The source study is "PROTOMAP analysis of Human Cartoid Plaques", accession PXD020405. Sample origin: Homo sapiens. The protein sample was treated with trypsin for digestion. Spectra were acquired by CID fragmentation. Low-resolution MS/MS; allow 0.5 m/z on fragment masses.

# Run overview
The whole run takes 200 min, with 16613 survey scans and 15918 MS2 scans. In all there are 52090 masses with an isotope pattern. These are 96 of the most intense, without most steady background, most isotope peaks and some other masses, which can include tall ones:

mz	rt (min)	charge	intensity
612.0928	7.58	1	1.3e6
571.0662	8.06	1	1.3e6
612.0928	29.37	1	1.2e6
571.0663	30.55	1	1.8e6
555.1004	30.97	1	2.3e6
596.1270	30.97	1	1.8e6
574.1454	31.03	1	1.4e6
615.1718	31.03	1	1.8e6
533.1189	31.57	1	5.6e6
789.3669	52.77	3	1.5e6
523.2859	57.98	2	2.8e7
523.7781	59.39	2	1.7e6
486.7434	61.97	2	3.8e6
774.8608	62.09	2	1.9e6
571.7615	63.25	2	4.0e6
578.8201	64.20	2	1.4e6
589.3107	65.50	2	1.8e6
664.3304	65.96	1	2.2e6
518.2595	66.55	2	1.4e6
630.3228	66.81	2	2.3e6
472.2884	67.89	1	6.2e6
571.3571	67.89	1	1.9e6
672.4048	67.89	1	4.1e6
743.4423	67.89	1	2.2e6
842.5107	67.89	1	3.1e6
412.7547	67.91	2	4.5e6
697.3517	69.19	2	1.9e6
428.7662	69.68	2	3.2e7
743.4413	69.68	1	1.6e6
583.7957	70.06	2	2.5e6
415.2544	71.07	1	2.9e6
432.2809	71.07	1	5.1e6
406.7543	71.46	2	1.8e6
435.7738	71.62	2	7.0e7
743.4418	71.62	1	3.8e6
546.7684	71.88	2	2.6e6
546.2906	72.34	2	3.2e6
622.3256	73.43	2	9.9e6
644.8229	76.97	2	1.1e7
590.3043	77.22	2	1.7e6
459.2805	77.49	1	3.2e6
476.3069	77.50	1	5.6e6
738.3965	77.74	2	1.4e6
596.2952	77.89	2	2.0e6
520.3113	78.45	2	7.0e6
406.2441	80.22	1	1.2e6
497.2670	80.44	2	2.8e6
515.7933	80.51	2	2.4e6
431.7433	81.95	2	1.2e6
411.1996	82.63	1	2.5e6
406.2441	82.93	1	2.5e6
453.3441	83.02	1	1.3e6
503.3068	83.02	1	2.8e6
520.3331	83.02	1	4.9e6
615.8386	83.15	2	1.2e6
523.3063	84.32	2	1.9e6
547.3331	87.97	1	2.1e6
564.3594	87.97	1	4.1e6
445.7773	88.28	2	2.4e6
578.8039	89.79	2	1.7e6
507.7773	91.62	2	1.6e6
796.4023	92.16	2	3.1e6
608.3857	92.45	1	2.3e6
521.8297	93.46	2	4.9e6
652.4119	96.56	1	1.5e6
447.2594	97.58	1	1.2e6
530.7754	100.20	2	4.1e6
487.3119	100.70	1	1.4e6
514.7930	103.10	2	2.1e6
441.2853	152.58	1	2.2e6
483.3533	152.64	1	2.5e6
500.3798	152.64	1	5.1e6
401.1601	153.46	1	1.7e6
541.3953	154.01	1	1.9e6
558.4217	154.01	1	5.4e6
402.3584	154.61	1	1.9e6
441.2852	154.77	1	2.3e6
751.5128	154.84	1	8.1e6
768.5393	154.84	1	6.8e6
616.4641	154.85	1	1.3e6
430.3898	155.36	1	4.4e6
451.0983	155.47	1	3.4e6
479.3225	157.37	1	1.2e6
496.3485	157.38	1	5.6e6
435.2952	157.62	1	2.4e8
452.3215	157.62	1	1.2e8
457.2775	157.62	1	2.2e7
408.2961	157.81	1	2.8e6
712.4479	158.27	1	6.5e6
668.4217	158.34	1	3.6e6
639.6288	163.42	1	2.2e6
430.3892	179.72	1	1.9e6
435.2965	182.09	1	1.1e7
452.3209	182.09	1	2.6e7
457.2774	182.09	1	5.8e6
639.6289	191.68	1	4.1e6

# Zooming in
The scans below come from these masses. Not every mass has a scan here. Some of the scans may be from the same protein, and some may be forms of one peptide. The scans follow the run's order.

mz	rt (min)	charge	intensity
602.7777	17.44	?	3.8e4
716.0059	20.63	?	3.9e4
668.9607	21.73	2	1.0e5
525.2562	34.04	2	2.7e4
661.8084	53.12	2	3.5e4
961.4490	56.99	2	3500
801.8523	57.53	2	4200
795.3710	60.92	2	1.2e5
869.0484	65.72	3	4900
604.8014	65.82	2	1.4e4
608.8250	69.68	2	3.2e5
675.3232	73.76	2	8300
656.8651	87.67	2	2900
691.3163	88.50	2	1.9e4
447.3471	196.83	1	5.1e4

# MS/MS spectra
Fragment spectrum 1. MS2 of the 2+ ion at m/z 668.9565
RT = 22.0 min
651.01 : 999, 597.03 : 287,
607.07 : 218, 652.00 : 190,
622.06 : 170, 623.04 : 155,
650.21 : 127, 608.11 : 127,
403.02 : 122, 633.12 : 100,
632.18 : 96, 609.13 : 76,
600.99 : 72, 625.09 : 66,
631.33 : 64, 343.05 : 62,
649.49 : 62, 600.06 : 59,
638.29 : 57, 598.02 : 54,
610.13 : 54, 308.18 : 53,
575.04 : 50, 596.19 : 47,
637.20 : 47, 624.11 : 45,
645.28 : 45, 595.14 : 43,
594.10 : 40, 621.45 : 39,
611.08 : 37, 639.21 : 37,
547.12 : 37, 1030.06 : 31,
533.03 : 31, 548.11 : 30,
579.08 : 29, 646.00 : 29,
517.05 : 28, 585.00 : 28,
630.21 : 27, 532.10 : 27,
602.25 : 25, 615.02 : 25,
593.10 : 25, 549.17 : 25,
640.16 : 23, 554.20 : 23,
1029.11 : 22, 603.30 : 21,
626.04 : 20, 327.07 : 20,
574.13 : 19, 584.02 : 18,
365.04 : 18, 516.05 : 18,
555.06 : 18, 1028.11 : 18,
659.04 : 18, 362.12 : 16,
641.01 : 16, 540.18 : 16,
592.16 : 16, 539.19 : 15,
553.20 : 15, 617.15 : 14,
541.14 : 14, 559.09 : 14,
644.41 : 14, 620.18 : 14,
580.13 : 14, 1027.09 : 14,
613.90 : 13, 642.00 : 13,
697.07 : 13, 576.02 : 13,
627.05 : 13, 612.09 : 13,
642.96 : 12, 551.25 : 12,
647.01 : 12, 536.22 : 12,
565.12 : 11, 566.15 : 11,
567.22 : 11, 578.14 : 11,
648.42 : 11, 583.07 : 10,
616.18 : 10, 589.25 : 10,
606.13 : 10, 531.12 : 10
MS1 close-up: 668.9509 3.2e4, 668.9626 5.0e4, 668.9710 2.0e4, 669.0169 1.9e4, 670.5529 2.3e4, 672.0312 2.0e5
Peak labels: no ion series assigned
What it could be: no reliable match

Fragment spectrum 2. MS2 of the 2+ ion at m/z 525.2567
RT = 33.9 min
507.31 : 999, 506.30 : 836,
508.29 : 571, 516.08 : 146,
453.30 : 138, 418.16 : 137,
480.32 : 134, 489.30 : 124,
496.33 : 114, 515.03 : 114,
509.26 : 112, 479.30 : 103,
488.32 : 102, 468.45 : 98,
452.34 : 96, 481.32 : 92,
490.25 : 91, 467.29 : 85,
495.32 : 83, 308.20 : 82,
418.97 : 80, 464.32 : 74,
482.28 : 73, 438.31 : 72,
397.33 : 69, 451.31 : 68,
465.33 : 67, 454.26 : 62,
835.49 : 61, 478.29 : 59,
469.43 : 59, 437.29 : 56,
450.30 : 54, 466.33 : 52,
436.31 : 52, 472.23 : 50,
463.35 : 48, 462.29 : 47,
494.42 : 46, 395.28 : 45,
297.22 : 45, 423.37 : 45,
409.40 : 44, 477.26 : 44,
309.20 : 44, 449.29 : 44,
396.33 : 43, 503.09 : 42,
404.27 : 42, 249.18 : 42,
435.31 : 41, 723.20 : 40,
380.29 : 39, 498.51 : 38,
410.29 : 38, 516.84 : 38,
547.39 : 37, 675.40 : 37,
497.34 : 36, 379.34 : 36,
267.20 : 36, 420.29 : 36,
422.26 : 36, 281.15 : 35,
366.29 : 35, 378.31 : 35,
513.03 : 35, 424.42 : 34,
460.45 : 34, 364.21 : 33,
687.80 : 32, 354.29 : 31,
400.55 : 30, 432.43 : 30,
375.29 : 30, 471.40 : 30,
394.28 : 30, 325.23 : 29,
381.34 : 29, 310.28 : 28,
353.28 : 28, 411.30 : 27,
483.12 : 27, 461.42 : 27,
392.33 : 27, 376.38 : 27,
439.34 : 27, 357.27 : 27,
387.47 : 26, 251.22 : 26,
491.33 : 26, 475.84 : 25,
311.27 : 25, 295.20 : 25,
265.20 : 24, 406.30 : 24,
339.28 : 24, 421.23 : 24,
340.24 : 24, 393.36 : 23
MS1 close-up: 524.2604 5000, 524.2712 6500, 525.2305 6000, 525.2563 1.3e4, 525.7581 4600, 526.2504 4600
Peak labels:
418.16 y7(2+)
516.08 p-H2O(2+)
What it could be:
1. ITC[Carbamidomethyl]QGDSLR | 90%
From: Immunoglobulin lambda variable 3-19 (IGLV3-19, P01714)

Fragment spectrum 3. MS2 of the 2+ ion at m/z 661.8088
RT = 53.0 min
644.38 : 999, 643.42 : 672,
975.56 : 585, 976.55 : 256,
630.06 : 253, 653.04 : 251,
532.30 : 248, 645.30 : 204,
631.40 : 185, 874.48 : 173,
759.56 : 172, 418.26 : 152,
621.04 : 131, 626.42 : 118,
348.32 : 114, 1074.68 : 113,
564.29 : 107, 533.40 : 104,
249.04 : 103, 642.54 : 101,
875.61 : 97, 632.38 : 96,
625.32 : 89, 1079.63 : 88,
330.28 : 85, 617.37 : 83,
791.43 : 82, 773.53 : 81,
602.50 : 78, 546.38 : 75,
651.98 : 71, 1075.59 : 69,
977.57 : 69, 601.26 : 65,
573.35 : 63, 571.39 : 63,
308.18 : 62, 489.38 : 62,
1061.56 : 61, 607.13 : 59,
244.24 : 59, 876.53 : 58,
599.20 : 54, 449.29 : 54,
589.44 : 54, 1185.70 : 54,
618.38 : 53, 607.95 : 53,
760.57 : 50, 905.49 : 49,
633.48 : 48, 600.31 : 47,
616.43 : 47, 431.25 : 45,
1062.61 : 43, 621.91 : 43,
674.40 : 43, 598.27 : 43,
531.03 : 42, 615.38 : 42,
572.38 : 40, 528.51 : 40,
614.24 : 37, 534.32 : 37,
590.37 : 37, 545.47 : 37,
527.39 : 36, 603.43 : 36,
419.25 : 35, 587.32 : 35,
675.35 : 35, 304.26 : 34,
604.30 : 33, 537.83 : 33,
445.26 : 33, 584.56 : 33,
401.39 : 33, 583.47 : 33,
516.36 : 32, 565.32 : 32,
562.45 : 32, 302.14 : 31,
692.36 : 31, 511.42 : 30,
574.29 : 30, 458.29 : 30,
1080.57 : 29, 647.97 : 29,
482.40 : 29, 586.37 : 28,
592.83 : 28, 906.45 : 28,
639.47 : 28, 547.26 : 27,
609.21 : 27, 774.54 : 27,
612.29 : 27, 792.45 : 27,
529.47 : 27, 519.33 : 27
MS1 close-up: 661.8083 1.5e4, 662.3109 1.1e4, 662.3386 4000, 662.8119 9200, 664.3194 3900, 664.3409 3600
Peak labels:
244.24 y2 +PK
418.26 y3 +C[Propionamide]
532.30 y4 +N
631.40 y5 +V
759.56 y6 +Q
874.48 y7 +D
975.56 y8 +T
1074.68 y9 +V
249.04 b2 +M[Oxidation]T
348.32 b3 +V
449.29 b4 +T
564.29 b5 +D
692.36 b6 +Q
791.43 b7 +V
905.49 b8 +N
1079.63 b9 +C[Propionamide]
330.28 b3-H2O
431.25 b4-H2O
546.38 b5-H2O
674.40 b6-H2O
1061.56 b9-H2O
653.04 p-H2O(2+)
419.25 y3 isotope
533.40 y4 isotope
547.26 b5-H2O isotope
565.32 b5 isotope
632.38 y5 isotope
760.57 y6 isotope
792.45 b7 isotope
875.61 y7 isotope
906.45 b8 isotope
976.55 y8 isotope
1062.61 b9-H2O isotope
1075.59 y9 isotope
1080.57 b9 isotope
What it could be:
1. M[Oxidation]TVTDQVNC[Propionamide]PK | 90%
From: Apolipoprotein D (APOD, P05090)

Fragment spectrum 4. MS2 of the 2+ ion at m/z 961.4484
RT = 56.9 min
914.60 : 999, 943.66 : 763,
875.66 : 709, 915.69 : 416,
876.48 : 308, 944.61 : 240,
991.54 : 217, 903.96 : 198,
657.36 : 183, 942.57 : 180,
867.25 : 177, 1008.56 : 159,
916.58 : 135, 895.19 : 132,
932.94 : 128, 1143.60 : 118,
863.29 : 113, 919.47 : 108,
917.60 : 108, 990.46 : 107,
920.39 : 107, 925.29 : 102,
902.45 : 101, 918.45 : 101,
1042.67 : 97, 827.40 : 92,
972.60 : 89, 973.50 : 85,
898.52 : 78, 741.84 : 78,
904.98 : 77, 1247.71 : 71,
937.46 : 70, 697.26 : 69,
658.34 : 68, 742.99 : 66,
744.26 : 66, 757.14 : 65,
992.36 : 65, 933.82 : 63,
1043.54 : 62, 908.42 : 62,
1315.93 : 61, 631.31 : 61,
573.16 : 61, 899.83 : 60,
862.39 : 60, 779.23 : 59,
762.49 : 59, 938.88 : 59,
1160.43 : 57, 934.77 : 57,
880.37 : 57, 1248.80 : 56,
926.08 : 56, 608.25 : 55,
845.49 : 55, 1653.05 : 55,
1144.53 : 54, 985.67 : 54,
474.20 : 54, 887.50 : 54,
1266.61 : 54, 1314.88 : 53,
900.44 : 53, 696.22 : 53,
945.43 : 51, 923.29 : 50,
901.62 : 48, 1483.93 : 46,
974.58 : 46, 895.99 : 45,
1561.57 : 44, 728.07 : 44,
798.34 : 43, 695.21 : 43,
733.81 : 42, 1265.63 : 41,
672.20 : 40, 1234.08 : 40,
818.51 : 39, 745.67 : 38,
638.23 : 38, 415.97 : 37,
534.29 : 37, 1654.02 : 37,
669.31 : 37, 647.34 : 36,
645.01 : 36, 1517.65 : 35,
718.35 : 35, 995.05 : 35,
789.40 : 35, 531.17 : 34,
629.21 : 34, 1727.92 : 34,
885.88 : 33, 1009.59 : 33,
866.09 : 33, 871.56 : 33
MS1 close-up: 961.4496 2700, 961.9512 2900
Peak labels:
657.36 y7
914.60 y10 +P[Oxidation]GS
985.67 y11 +A
1042.67 y12 +G
1143.60 y13 +T
1314.88 y15 +GN
875.66 y20(2+)
903.96 y21(2+) +G
608.25 b7
880.37 b10 +GNT
937.46 b11 +G
1008.56 b12 +A
1265.63 b15 +P[Oxidation]GS
895.19 y21-H2O(2+)
647.34 b8-H2O
762.49 b9-NH3
862.39 b10-H2O
863.29 b10-NH3
919.47 b11-H2O
990.46 b12-H2O
991.54 b12-NH3
1247.71 b15-H2O
1517.65 b18-NH3
658.34 y7 isotope
915.69 y10 isotope
992.36 b12-NH3 isotope
1009.59 b12 isotope
1043.54 y12 isotope
1144.53 y13 isotope
1248.80 b15-H2O isotope
What it could be:
1. DGPP[Oxidation]GPAGNTGAP[Oxidation]GSP[Oxidation]GVSGPK | 70%
2. other | 30%
From: Collagen alpha-1(III) chain (COL3A1, P02461), if the peptide is right

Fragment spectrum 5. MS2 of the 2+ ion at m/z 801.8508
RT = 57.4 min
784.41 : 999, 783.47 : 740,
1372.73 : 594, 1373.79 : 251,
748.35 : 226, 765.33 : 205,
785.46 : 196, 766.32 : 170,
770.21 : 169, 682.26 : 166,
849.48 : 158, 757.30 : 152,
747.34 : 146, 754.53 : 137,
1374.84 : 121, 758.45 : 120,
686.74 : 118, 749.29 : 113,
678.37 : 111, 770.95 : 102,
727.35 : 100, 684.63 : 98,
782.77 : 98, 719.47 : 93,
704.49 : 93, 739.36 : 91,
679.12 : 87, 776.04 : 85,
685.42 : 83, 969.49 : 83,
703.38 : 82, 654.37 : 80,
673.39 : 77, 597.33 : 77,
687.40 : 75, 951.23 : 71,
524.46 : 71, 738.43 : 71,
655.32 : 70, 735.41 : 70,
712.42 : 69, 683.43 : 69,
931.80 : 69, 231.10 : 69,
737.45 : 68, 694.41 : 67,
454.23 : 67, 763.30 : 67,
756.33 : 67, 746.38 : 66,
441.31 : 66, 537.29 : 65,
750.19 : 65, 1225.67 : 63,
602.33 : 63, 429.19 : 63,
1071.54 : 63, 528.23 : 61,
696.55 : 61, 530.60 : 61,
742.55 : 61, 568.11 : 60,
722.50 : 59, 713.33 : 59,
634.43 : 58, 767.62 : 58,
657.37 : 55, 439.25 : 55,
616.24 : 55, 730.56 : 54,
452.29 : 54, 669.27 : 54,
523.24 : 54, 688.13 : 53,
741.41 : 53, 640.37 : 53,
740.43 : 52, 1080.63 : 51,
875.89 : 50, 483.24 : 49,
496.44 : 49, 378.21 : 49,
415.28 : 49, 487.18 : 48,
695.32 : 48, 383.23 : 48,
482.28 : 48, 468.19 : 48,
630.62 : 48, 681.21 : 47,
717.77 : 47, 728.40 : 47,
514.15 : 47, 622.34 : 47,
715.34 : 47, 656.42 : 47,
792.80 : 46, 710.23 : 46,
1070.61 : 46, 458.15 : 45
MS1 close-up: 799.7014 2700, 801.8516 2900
Peak labels:
231.10 y2 +PD
378.21 y3 +M[Oxidation]
754.53 y6 +TQF
969.49 y9 +SGA
1070.61 y10 +T
634.43 b6
849.48 b9 +SGA
1225.67 b12 +TQF
1372.73 b13 +M[Oxidation]
737.45 y6-NH3
429.19 b4-NH3
703.38 b7-H2O
704.49 b7-NH3
What it could be:
1. TKSESTSGATQFM[Oxidation]PD | 99%
From: MICOS complex subunit MIC27 (APOOL, Q6UXV4)

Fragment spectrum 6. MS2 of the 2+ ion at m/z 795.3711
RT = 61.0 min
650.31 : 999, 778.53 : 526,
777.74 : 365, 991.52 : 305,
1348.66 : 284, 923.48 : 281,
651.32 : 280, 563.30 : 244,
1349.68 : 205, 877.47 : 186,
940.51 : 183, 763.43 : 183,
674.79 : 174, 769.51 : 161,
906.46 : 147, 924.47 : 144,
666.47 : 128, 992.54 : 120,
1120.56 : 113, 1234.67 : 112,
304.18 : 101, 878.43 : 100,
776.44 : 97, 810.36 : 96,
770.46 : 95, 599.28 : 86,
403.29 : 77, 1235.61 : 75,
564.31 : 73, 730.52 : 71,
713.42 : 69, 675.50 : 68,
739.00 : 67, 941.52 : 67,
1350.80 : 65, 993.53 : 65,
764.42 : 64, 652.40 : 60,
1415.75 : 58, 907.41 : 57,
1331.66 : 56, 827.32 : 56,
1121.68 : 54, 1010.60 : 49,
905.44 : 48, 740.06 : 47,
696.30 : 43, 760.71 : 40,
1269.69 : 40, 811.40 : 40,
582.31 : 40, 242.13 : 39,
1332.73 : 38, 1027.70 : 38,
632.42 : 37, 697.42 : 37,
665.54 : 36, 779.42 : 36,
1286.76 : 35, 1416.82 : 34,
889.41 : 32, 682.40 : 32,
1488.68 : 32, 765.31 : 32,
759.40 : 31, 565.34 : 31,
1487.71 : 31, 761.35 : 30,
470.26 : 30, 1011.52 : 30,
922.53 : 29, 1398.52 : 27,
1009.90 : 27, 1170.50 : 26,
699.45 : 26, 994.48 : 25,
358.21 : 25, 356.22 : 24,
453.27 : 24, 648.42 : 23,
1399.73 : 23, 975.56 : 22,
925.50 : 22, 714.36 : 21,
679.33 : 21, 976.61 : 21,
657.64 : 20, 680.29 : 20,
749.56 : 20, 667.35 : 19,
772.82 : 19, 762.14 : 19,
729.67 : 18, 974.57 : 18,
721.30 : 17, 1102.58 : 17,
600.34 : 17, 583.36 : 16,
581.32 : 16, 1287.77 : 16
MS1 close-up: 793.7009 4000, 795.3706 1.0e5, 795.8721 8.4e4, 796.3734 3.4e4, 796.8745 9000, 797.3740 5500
Peak labels:
304.18 y2 +ER
403.29 y3 +V
563.30 y4 +C[Carbamidomethyl]
650.31 y5 +S
763.43 y6 +I
877.47 y7 +N
991.52 y8 +N
1120.56 y9 +E
1234.67 y10 +N
1348.66 y11 +N
674.79 y11(2+)
739.00 y12(2+) +Q
242.13 b2 +LQ
356.22 b3 +N
470.26 b4 +N
599.28 b5 +E
713.42 b6 +N
827.32 b7 +N
940.51 b8 +I
1286.76 b11 +SC[Carbamidomethyl]V
1415.75 b12 +E
632.42 y5-H2O
1102.58 y9-H2O
1331.66 y11-NH3
453.27 b4-NH3
581.32 b5-H2O
582.31 b5-NH3
696.30 b6-NH3
810.36 b7-NH3
922.53 b8-H2O
923.48 b8-NH3
1010.60 b9-NH3
1170.50 b10-NH3
1269.69 b11-NH3
564.31 y4 isotope
583.36 b5-NH3 isotope
600.34 b5 isotope
651.32 y5 isotope
714.36 b6 isotope
764.42 y6 isotope
811.40 b7-NH3 isotope
878.43 y7 isotope
924.47 b8-NH3 isotope
941.52 b8 isotope
992.54 y8 isotope
1011.52 b9-NH3 isotope
1121.68 y9 isotope
1235.61 y10 isotope
1287.77 b11 isotope
1332.73 y11-NH3 isotope
1349.68 y11 isotope
1416.82 b12 isotope
What it could be:
1. LQNNENNISC[Carbamidomethyl]VER | 99%
From: Complement factor H-related protein 2 (CFHR2, P36980) (or a close relative)

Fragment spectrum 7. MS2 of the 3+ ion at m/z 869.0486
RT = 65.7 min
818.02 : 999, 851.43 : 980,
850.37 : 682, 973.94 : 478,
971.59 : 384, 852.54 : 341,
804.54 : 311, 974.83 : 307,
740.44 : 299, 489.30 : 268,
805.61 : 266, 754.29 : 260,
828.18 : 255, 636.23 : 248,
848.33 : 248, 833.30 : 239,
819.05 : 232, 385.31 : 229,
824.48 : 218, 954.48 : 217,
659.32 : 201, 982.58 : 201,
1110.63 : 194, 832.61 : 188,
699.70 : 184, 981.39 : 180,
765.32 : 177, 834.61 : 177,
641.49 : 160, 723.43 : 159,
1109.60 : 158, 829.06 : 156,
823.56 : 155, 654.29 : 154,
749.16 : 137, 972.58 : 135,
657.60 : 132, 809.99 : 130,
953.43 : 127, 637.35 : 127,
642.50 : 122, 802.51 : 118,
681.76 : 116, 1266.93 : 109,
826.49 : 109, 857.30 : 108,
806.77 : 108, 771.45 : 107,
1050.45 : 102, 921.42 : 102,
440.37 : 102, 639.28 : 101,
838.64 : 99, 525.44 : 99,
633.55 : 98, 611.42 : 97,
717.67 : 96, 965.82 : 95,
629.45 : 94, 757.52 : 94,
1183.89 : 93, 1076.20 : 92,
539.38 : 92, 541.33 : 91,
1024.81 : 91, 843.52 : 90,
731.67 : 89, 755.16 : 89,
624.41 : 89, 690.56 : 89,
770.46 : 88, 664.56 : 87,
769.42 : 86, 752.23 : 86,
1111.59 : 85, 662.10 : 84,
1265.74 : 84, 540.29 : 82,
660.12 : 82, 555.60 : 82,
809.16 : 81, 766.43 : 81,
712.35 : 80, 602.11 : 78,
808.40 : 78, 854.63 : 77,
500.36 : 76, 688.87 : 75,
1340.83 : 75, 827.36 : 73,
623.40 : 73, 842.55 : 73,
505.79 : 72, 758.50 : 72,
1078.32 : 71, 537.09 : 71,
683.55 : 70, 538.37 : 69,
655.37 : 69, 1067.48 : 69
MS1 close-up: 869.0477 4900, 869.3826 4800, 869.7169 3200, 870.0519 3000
Peak labels:
489.30 y4
636.23 y5 +M[Oxidation]
765.32 y6 +E
981.39 y8 +DT
1265.74 y11 +GVQ
712.35 y13(2+) +SA
769.42 y14(2+) +N
818.02 y15(2+) +P
973.94 y18(2+) +PSQ
1024.81 y19(2+) +T
659.32 b7
843.52 b9 +PS
971.59 b10 +Q
1340.83 b14
699.70 b15(2+) +G
749.16 b16(2+) +V
953.43 b10-H2O
954.48 b10-NH3
637.35 y5 isotope
766.43 y6 isotope
972.58 b10 isotope
What it could be:
1. NPGTSTTPSQPNSAGVQDTEM[Oxidation]GPC[Carbamidomethyl]R | 99%
From: Insulin-like growth factor-binding protein 6 (IGFBP6, P24592)

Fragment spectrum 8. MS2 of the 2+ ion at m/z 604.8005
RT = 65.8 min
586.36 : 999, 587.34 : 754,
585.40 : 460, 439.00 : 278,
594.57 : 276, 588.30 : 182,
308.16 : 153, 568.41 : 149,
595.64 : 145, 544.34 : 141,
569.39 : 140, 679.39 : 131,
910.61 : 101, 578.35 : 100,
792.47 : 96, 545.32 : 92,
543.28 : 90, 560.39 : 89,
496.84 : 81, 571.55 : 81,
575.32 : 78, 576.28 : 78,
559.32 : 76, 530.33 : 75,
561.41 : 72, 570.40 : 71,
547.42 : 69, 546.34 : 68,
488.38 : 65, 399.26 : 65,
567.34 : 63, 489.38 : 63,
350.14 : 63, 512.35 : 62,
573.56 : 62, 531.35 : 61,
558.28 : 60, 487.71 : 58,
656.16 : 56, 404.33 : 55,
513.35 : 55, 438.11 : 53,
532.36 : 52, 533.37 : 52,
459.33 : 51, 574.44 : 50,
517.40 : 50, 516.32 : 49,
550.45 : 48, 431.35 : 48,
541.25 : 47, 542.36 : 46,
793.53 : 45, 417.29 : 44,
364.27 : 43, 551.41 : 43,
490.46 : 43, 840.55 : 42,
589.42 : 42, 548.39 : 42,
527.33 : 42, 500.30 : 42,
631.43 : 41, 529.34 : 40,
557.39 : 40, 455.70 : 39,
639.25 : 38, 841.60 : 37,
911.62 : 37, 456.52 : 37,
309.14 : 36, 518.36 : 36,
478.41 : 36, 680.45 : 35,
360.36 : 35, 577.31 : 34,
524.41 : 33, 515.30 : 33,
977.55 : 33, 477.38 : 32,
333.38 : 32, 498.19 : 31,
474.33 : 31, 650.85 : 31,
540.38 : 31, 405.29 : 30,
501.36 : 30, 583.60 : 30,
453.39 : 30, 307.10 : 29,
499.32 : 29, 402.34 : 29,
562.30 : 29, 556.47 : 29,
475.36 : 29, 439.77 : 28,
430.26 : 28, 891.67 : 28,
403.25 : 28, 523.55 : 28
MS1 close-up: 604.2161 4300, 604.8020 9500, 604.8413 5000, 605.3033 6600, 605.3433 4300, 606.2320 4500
Peak labels:
333.38 y3 +TGR
404.33 y4 +A
578.35 y5 +C[Propionamide]
679.39 y6 +T
792.47 y7 +L
496.84 y9(2+) +TV
417.29 b4
530.33 b5 +L
631.43 b6 +T
977.55 b9 +C[Propionamide]AT
560.39 y5-H2O
399.26 b4-H2O
512.35 b5-H2O
680.45 y6 isotope
793.53 y7 isotope
What it could be:
1. SETVLTC[Propionamide]ATGR | 40%
2. other | 60%
From: Integrin alpha-3 (ITGA3, P26006), if the peptide is right

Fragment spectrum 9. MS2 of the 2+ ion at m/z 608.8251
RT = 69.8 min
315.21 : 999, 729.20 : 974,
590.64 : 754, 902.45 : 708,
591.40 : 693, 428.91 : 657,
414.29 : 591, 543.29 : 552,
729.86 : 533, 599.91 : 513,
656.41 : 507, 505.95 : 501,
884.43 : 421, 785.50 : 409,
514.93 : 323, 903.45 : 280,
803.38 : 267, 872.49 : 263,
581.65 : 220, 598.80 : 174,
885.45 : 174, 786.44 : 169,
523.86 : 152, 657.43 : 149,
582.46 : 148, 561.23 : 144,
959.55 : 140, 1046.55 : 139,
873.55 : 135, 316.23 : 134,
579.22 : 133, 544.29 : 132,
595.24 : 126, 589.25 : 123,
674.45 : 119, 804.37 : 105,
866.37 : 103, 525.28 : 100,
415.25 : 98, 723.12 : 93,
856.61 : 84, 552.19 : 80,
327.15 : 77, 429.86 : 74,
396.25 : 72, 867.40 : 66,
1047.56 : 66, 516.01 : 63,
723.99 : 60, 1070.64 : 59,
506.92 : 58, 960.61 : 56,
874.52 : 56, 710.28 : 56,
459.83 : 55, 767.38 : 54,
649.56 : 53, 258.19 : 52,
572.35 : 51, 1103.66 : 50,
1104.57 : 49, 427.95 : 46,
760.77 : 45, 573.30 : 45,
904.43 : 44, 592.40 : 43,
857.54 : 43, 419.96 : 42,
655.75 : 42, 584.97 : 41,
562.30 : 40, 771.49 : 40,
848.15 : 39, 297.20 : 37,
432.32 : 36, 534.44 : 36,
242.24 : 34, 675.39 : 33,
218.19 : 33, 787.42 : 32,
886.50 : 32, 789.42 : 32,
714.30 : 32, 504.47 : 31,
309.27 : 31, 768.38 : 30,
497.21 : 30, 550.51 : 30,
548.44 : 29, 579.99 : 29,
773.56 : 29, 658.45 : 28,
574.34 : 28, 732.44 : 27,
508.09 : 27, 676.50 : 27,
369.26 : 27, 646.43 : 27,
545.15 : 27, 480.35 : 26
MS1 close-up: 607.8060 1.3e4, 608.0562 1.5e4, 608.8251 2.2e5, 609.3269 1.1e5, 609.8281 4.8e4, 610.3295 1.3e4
Peak labels:
218.19 y2 +AK
315.21 y3 +P
414.29 y4 +V
543.29 y5 +E
656.41 y6 +I
785.50 y7 +E
872.49 y8 +S
959.55 y9 +S
1046.55 y10 +S
523.86 y10(2+)
1103.66 y11 +G
258.19 b3 +LGS
432.32 b5 +SS
561.23 b6 +E
674.45 b7 +I
803.38 b8 +E
902.45 b9 +V
1070.64 b11 +PA
297.20 y3-H2O
396.25 y4-H2O
525.28 y5-H2O
767.38 y7-H2O
327.15 b4-H2O
884.43 b9-H2O
599.91 p-H2O(2+)
415.25 y4 isotope
544.29 y5 isotope
562.30 b6 isotope
657.43 y6 isotope
675.39 b7 isotope
786.44 y7 isotope
804.37 b8 isotope
873.55 y8 isotope
885.45 b9-H2O isotope
903.45 b9 isotope
960.61 y9 isotope
1047.56 y10 isotope
What it could be:
1. LGSSSEIEVPAK | 99%
From: MICOS complex subunit MIC27 (APOOL, Q6UXV4)

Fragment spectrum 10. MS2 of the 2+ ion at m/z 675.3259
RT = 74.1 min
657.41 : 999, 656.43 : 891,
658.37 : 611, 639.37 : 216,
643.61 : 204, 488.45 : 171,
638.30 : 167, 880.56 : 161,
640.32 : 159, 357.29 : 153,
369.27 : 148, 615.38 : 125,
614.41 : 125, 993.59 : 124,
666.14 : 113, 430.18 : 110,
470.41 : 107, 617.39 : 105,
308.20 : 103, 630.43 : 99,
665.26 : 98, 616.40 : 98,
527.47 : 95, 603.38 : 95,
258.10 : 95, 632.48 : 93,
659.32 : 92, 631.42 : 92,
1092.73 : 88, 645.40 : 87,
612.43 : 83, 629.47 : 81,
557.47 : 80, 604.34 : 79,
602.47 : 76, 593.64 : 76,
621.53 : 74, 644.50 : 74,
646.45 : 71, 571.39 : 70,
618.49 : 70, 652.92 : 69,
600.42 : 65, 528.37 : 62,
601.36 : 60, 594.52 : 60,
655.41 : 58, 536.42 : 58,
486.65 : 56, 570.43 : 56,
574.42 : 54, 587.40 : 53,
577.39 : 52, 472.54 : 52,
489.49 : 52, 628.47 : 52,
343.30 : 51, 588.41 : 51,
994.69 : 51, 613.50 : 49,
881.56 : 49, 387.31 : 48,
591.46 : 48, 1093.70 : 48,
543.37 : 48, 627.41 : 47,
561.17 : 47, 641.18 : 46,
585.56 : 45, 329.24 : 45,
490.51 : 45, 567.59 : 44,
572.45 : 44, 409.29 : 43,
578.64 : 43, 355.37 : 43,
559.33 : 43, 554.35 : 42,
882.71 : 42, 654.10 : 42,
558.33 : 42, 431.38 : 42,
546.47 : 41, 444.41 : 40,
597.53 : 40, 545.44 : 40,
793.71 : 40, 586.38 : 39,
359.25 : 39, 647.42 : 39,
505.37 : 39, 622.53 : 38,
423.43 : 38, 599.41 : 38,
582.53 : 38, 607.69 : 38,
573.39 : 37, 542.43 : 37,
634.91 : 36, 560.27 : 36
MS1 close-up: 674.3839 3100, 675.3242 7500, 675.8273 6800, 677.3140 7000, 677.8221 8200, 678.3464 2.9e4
Peak labels:
423.43 y3 +M[Oxidation]EK
536.42 y4 +I
665.26 y5 +E
880.56 y7 +SQ
993.59 y8 +I
1092.73 y9 +V
258.10 b2 +PC[Carbamidomethyl]
357.29 b3 +V
470.41 b4 +I
557.47 b5 +S
329.24 a3
657.41 a6
881.56 y7 isotope
994.69 y8 isotope
1093.70 y9 isotope
What it could be:
1. PC[Carbamidomethyl]VISQEIM[Oxidation]EK | 70%
2. other | 30%
From: Complement factor H-related protein 2 (CFHR2, P36980), if the peptide is right

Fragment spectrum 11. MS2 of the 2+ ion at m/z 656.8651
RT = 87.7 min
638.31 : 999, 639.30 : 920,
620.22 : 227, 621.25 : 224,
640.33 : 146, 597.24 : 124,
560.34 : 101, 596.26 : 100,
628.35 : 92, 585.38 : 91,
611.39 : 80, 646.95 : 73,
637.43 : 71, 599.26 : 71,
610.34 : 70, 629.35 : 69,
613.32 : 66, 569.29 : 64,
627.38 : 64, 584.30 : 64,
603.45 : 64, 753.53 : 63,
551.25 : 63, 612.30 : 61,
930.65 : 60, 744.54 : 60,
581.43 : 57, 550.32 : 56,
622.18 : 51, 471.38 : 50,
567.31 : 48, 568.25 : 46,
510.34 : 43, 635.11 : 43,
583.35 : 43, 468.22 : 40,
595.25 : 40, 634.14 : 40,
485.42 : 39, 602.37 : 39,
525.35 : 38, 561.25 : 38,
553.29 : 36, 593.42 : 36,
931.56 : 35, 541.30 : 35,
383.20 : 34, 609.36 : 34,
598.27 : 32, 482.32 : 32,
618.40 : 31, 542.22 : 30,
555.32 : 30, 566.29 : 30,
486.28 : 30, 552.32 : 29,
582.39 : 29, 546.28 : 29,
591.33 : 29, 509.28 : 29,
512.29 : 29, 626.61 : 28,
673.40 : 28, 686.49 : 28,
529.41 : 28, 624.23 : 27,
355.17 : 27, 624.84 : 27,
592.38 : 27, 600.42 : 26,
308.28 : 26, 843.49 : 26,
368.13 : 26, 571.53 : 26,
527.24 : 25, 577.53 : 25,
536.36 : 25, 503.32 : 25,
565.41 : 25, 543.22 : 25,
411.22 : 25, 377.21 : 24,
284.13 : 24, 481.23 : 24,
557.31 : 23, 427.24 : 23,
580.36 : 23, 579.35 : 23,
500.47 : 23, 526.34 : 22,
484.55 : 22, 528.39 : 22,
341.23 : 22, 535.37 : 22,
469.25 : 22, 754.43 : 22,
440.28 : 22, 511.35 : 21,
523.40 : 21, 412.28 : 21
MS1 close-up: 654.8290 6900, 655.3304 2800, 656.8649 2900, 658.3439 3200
Peak labels:
503.32 y4
560.34 y5 +G
673.40 y6 +L
744.54 y7 +A
843.49 y8 +V
930.65 y9 +S
284.13 b3 +DPA
383.20 b4 +V
569.29 b6 +SV
753.53 b8 +AL
551.25 b6-H2O
355.17 a4
552.32 b6-H2O isotope
561.25 y5 isotope
754.43 b8 isotope
931.56 y9 isotope
What it could be:
1. DPAVSVALGQTVR | 90%
From: Immunoglobulin lambda variable 3-19 (IGLV3-19, P01714)

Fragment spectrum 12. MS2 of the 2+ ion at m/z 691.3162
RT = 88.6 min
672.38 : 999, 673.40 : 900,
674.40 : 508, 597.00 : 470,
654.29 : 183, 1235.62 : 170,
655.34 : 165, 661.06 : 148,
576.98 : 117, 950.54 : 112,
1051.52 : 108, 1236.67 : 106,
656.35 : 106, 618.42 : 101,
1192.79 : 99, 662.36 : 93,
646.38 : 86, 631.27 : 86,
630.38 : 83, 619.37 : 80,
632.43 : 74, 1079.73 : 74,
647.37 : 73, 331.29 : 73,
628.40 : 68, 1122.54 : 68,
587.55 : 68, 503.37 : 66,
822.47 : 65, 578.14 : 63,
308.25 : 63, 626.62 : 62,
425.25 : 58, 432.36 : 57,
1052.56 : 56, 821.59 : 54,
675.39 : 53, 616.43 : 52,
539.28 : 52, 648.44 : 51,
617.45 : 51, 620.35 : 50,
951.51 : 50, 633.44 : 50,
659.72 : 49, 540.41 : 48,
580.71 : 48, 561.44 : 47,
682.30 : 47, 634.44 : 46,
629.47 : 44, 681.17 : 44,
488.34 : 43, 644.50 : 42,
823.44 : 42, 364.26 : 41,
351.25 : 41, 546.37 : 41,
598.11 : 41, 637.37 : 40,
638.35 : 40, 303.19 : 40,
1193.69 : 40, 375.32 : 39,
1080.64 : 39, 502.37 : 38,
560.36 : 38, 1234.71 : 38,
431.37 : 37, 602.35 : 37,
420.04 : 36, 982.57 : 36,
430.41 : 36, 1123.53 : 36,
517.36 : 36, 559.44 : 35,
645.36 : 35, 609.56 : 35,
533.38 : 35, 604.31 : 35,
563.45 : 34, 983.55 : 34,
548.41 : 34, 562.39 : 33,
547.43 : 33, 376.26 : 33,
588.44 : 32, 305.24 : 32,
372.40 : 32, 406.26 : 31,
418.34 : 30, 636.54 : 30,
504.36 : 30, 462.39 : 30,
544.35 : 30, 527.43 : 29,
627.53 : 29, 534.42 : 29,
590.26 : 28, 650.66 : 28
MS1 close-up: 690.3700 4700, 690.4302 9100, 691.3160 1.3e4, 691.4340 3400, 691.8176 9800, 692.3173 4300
Peak labels:
331.29 y3 +AIK
430.41 y4 +V
559.44 y5 +E
821.59 y7 +DM[Oxidation]
950.54 y8 +E
1192.79 y10 +LE
597.00 y10(2+)
303.19 b2 +[Acetyl]-M[Oxidation]L
432.36 b3 +E
1051.52 b8
1122.54 b9 +A
1235.62 b10 +I
533.38 a4
951.51 y8 isotope
1052.56 b8 isotope
1123.53 b9 isotope
1193.69 y10 isotope
1236.67 b10 isotope
What it could be:
1. [Acetyl]-M[Oxidation]LEEDM[Oxidation]EVAIK | 95%
From: Ras-related protein Rab-23 (RAB23, Q9ULC3)

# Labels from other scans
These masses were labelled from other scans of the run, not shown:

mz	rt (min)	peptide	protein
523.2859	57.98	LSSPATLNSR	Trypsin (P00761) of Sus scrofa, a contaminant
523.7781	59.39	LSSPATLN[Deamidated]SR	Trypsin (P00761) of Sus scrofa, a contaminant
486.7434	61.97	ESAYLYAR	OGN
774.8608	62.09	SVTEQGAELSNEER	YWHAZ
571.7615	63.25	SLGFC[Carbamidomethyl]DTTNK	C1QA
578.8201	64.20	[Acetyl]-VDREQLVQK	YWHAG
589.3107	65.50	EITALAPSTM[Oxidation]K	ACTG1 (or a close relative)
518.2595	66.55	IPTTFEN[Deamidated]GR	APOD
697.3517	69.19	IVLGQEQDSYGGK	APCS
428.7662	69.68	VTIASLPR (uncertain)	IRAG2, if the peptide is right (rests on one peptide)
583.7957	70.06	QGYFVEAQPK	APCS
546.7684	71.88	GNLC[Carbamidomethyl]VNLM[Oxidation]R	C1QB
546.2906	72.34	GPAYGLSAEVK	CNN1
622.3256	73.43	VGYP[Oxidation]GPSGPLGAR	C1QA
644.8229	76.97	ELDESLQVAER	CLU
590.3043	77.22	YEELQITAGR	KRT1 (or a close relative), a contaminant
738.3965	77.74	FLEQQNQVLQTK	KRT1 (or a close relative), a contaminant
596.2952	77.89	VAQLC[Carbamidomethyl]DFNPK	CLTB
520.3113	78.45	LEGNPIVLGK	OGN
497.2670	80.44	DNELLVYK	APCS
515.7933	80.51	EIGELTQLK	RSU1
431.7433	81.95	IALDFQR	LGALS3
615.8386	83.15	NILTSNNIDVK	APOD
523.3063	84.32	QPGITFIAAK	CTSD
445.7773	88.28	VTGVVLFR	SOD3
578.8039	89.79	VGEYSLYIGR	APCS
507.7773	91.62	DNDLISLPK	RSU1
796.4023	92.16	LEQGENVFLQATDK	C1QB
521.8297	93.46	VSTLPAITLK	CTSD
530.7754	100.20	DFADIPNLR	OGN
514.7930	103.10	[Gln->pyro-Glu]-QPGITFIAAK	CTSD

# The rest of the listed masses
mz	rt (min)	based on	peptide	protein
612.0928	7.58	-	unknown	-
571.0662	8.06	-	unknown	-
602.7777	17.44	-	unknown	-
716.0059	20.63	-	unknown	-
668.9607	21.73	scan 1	unknown	-
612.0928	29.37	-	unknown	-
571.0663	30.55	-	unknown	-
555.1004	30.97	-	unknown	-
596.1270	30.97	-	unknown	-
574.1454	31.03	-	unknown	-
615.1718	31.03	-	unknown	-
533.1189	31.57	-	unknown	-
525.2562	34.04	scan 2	ITC[Carbamidomethyl]QGDSLR	IGLV3-19
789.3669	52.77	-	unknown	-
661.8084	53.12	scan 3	M[Oxidation]TVTDQVNC[Propionamide]PK	APOD
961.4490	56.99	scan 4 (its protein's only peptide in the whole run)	DGPP[Oxidation]GPAGNTGAP[Oxidation]GSP[Oxidation]GVSGPK (uncertain)	COL3A1, if the peptide is right (rests on one peptide)
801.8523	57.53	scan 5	TKSESTSGATQFM[Oxidation]PD	APOOL
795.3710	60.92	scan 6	LQNNENNISC[Carbamidomethyl]VER	CFHR2 (or a close relative)
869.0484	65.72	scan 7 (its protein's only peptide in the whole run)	NPGTSTTPSQPNSAGVQDTEM[Oxidation]GPC[Carbamidomethyl]R	IGFBP6 (rests on one peptide)
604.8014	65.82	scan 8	SETVLTC[Propionamide]ATGR (only a guess)	ITGA3, if the peptide is right
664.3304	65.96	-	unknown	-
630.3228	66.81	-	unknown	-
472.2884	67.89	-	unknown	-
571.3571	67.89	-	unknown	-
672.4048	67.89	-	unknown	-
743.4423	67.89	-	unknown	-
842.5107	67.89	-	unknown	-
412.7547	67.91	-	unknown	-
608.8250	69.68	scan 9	LGSSSEIEVPAK	APOOL
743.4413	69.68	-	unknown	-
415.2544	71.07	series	probably an ethoxylated polymer, one of a series with steps of C2H4O	-
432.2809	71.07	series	probably an ethoxylated polymer, one of a series with steps of C2H4O	-
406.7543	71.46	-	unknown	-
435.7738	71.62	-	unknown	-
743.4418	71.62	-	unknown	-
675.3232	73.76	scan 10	PC[Carbamidomethyl]VISQEIM[Oxidation]EK (uncertain)	CFHR2, if the peptide is right
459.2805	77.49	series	probably an ethoxylated polymer, one of a series with steps of C2H4O	-
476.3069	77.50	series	probably an ethoxylated polymer, one of a series with steps of C2H4O	-
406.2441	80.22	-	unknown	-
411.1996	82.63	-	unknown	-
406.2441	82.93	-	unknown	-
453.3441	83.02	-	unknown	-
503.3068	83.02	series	probably an ethoxylated polymer, one of a series with steps of C2H4O	-
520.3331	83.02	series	probably an ethoxylated polymer, one of a series with steps of C2H4O	-
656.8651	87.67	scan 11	DPAVSVALGQTVR	IGLV3-19
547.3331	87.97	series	probably an ethoxylated polymer, one of a series with steps of C2H4O	-
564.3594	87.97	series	probably an ethoxylated polymer, one of a series with steps of C2H4O	-
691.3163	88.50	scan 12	[Acetyl]-M[Oxidation]LEEDM[Oxidation]EVAIK	RAB23
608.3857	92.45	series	probably an ethoxylated polymer, one of a series with steps of C2H4O	-
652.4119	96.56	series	probably an ethoxylated polymer, one of a series with steps of C2H4O	-
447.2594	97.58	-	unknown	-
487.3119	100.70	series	probably an ethoxylated polymer, one of a series with steps of C2H4O	-
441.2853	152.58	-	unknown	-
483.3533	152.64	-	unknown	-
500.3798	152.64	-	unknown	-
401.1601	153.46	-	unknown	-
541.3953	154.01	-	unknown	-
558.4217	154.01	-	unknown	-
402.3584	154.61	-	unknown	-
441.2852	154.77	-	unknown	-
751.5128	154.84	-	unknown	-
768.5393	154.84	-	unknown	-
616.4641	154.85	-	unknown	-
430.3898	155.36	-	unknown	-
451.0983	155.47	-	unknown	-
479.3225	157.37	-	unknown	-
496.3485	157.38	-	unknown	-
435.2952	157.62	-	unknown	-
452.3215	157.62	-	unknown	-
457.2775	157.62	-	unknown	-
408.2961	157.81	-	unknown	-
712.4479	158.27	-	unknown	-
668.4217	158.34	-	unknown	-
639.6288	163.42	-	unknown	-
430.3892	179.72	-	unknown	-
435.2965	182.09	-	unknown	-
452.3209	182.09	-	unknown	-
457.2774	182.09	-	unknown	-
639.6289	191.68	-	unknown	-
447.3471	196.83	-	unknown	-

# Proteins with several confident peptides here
- Scans 2 and 11: 2 peptides of Immunoglobulin lambda variable 3-19 (IGLV3-19, P01714). These scans cover residues 26-47 of its 112 residues.
- Scans 5 and 9: 2 peptides of MICOS complex subunit MIC27 (APOOL, Q6UXV4). These scans cover residues 201-212 and 233-247 of its 268 residues.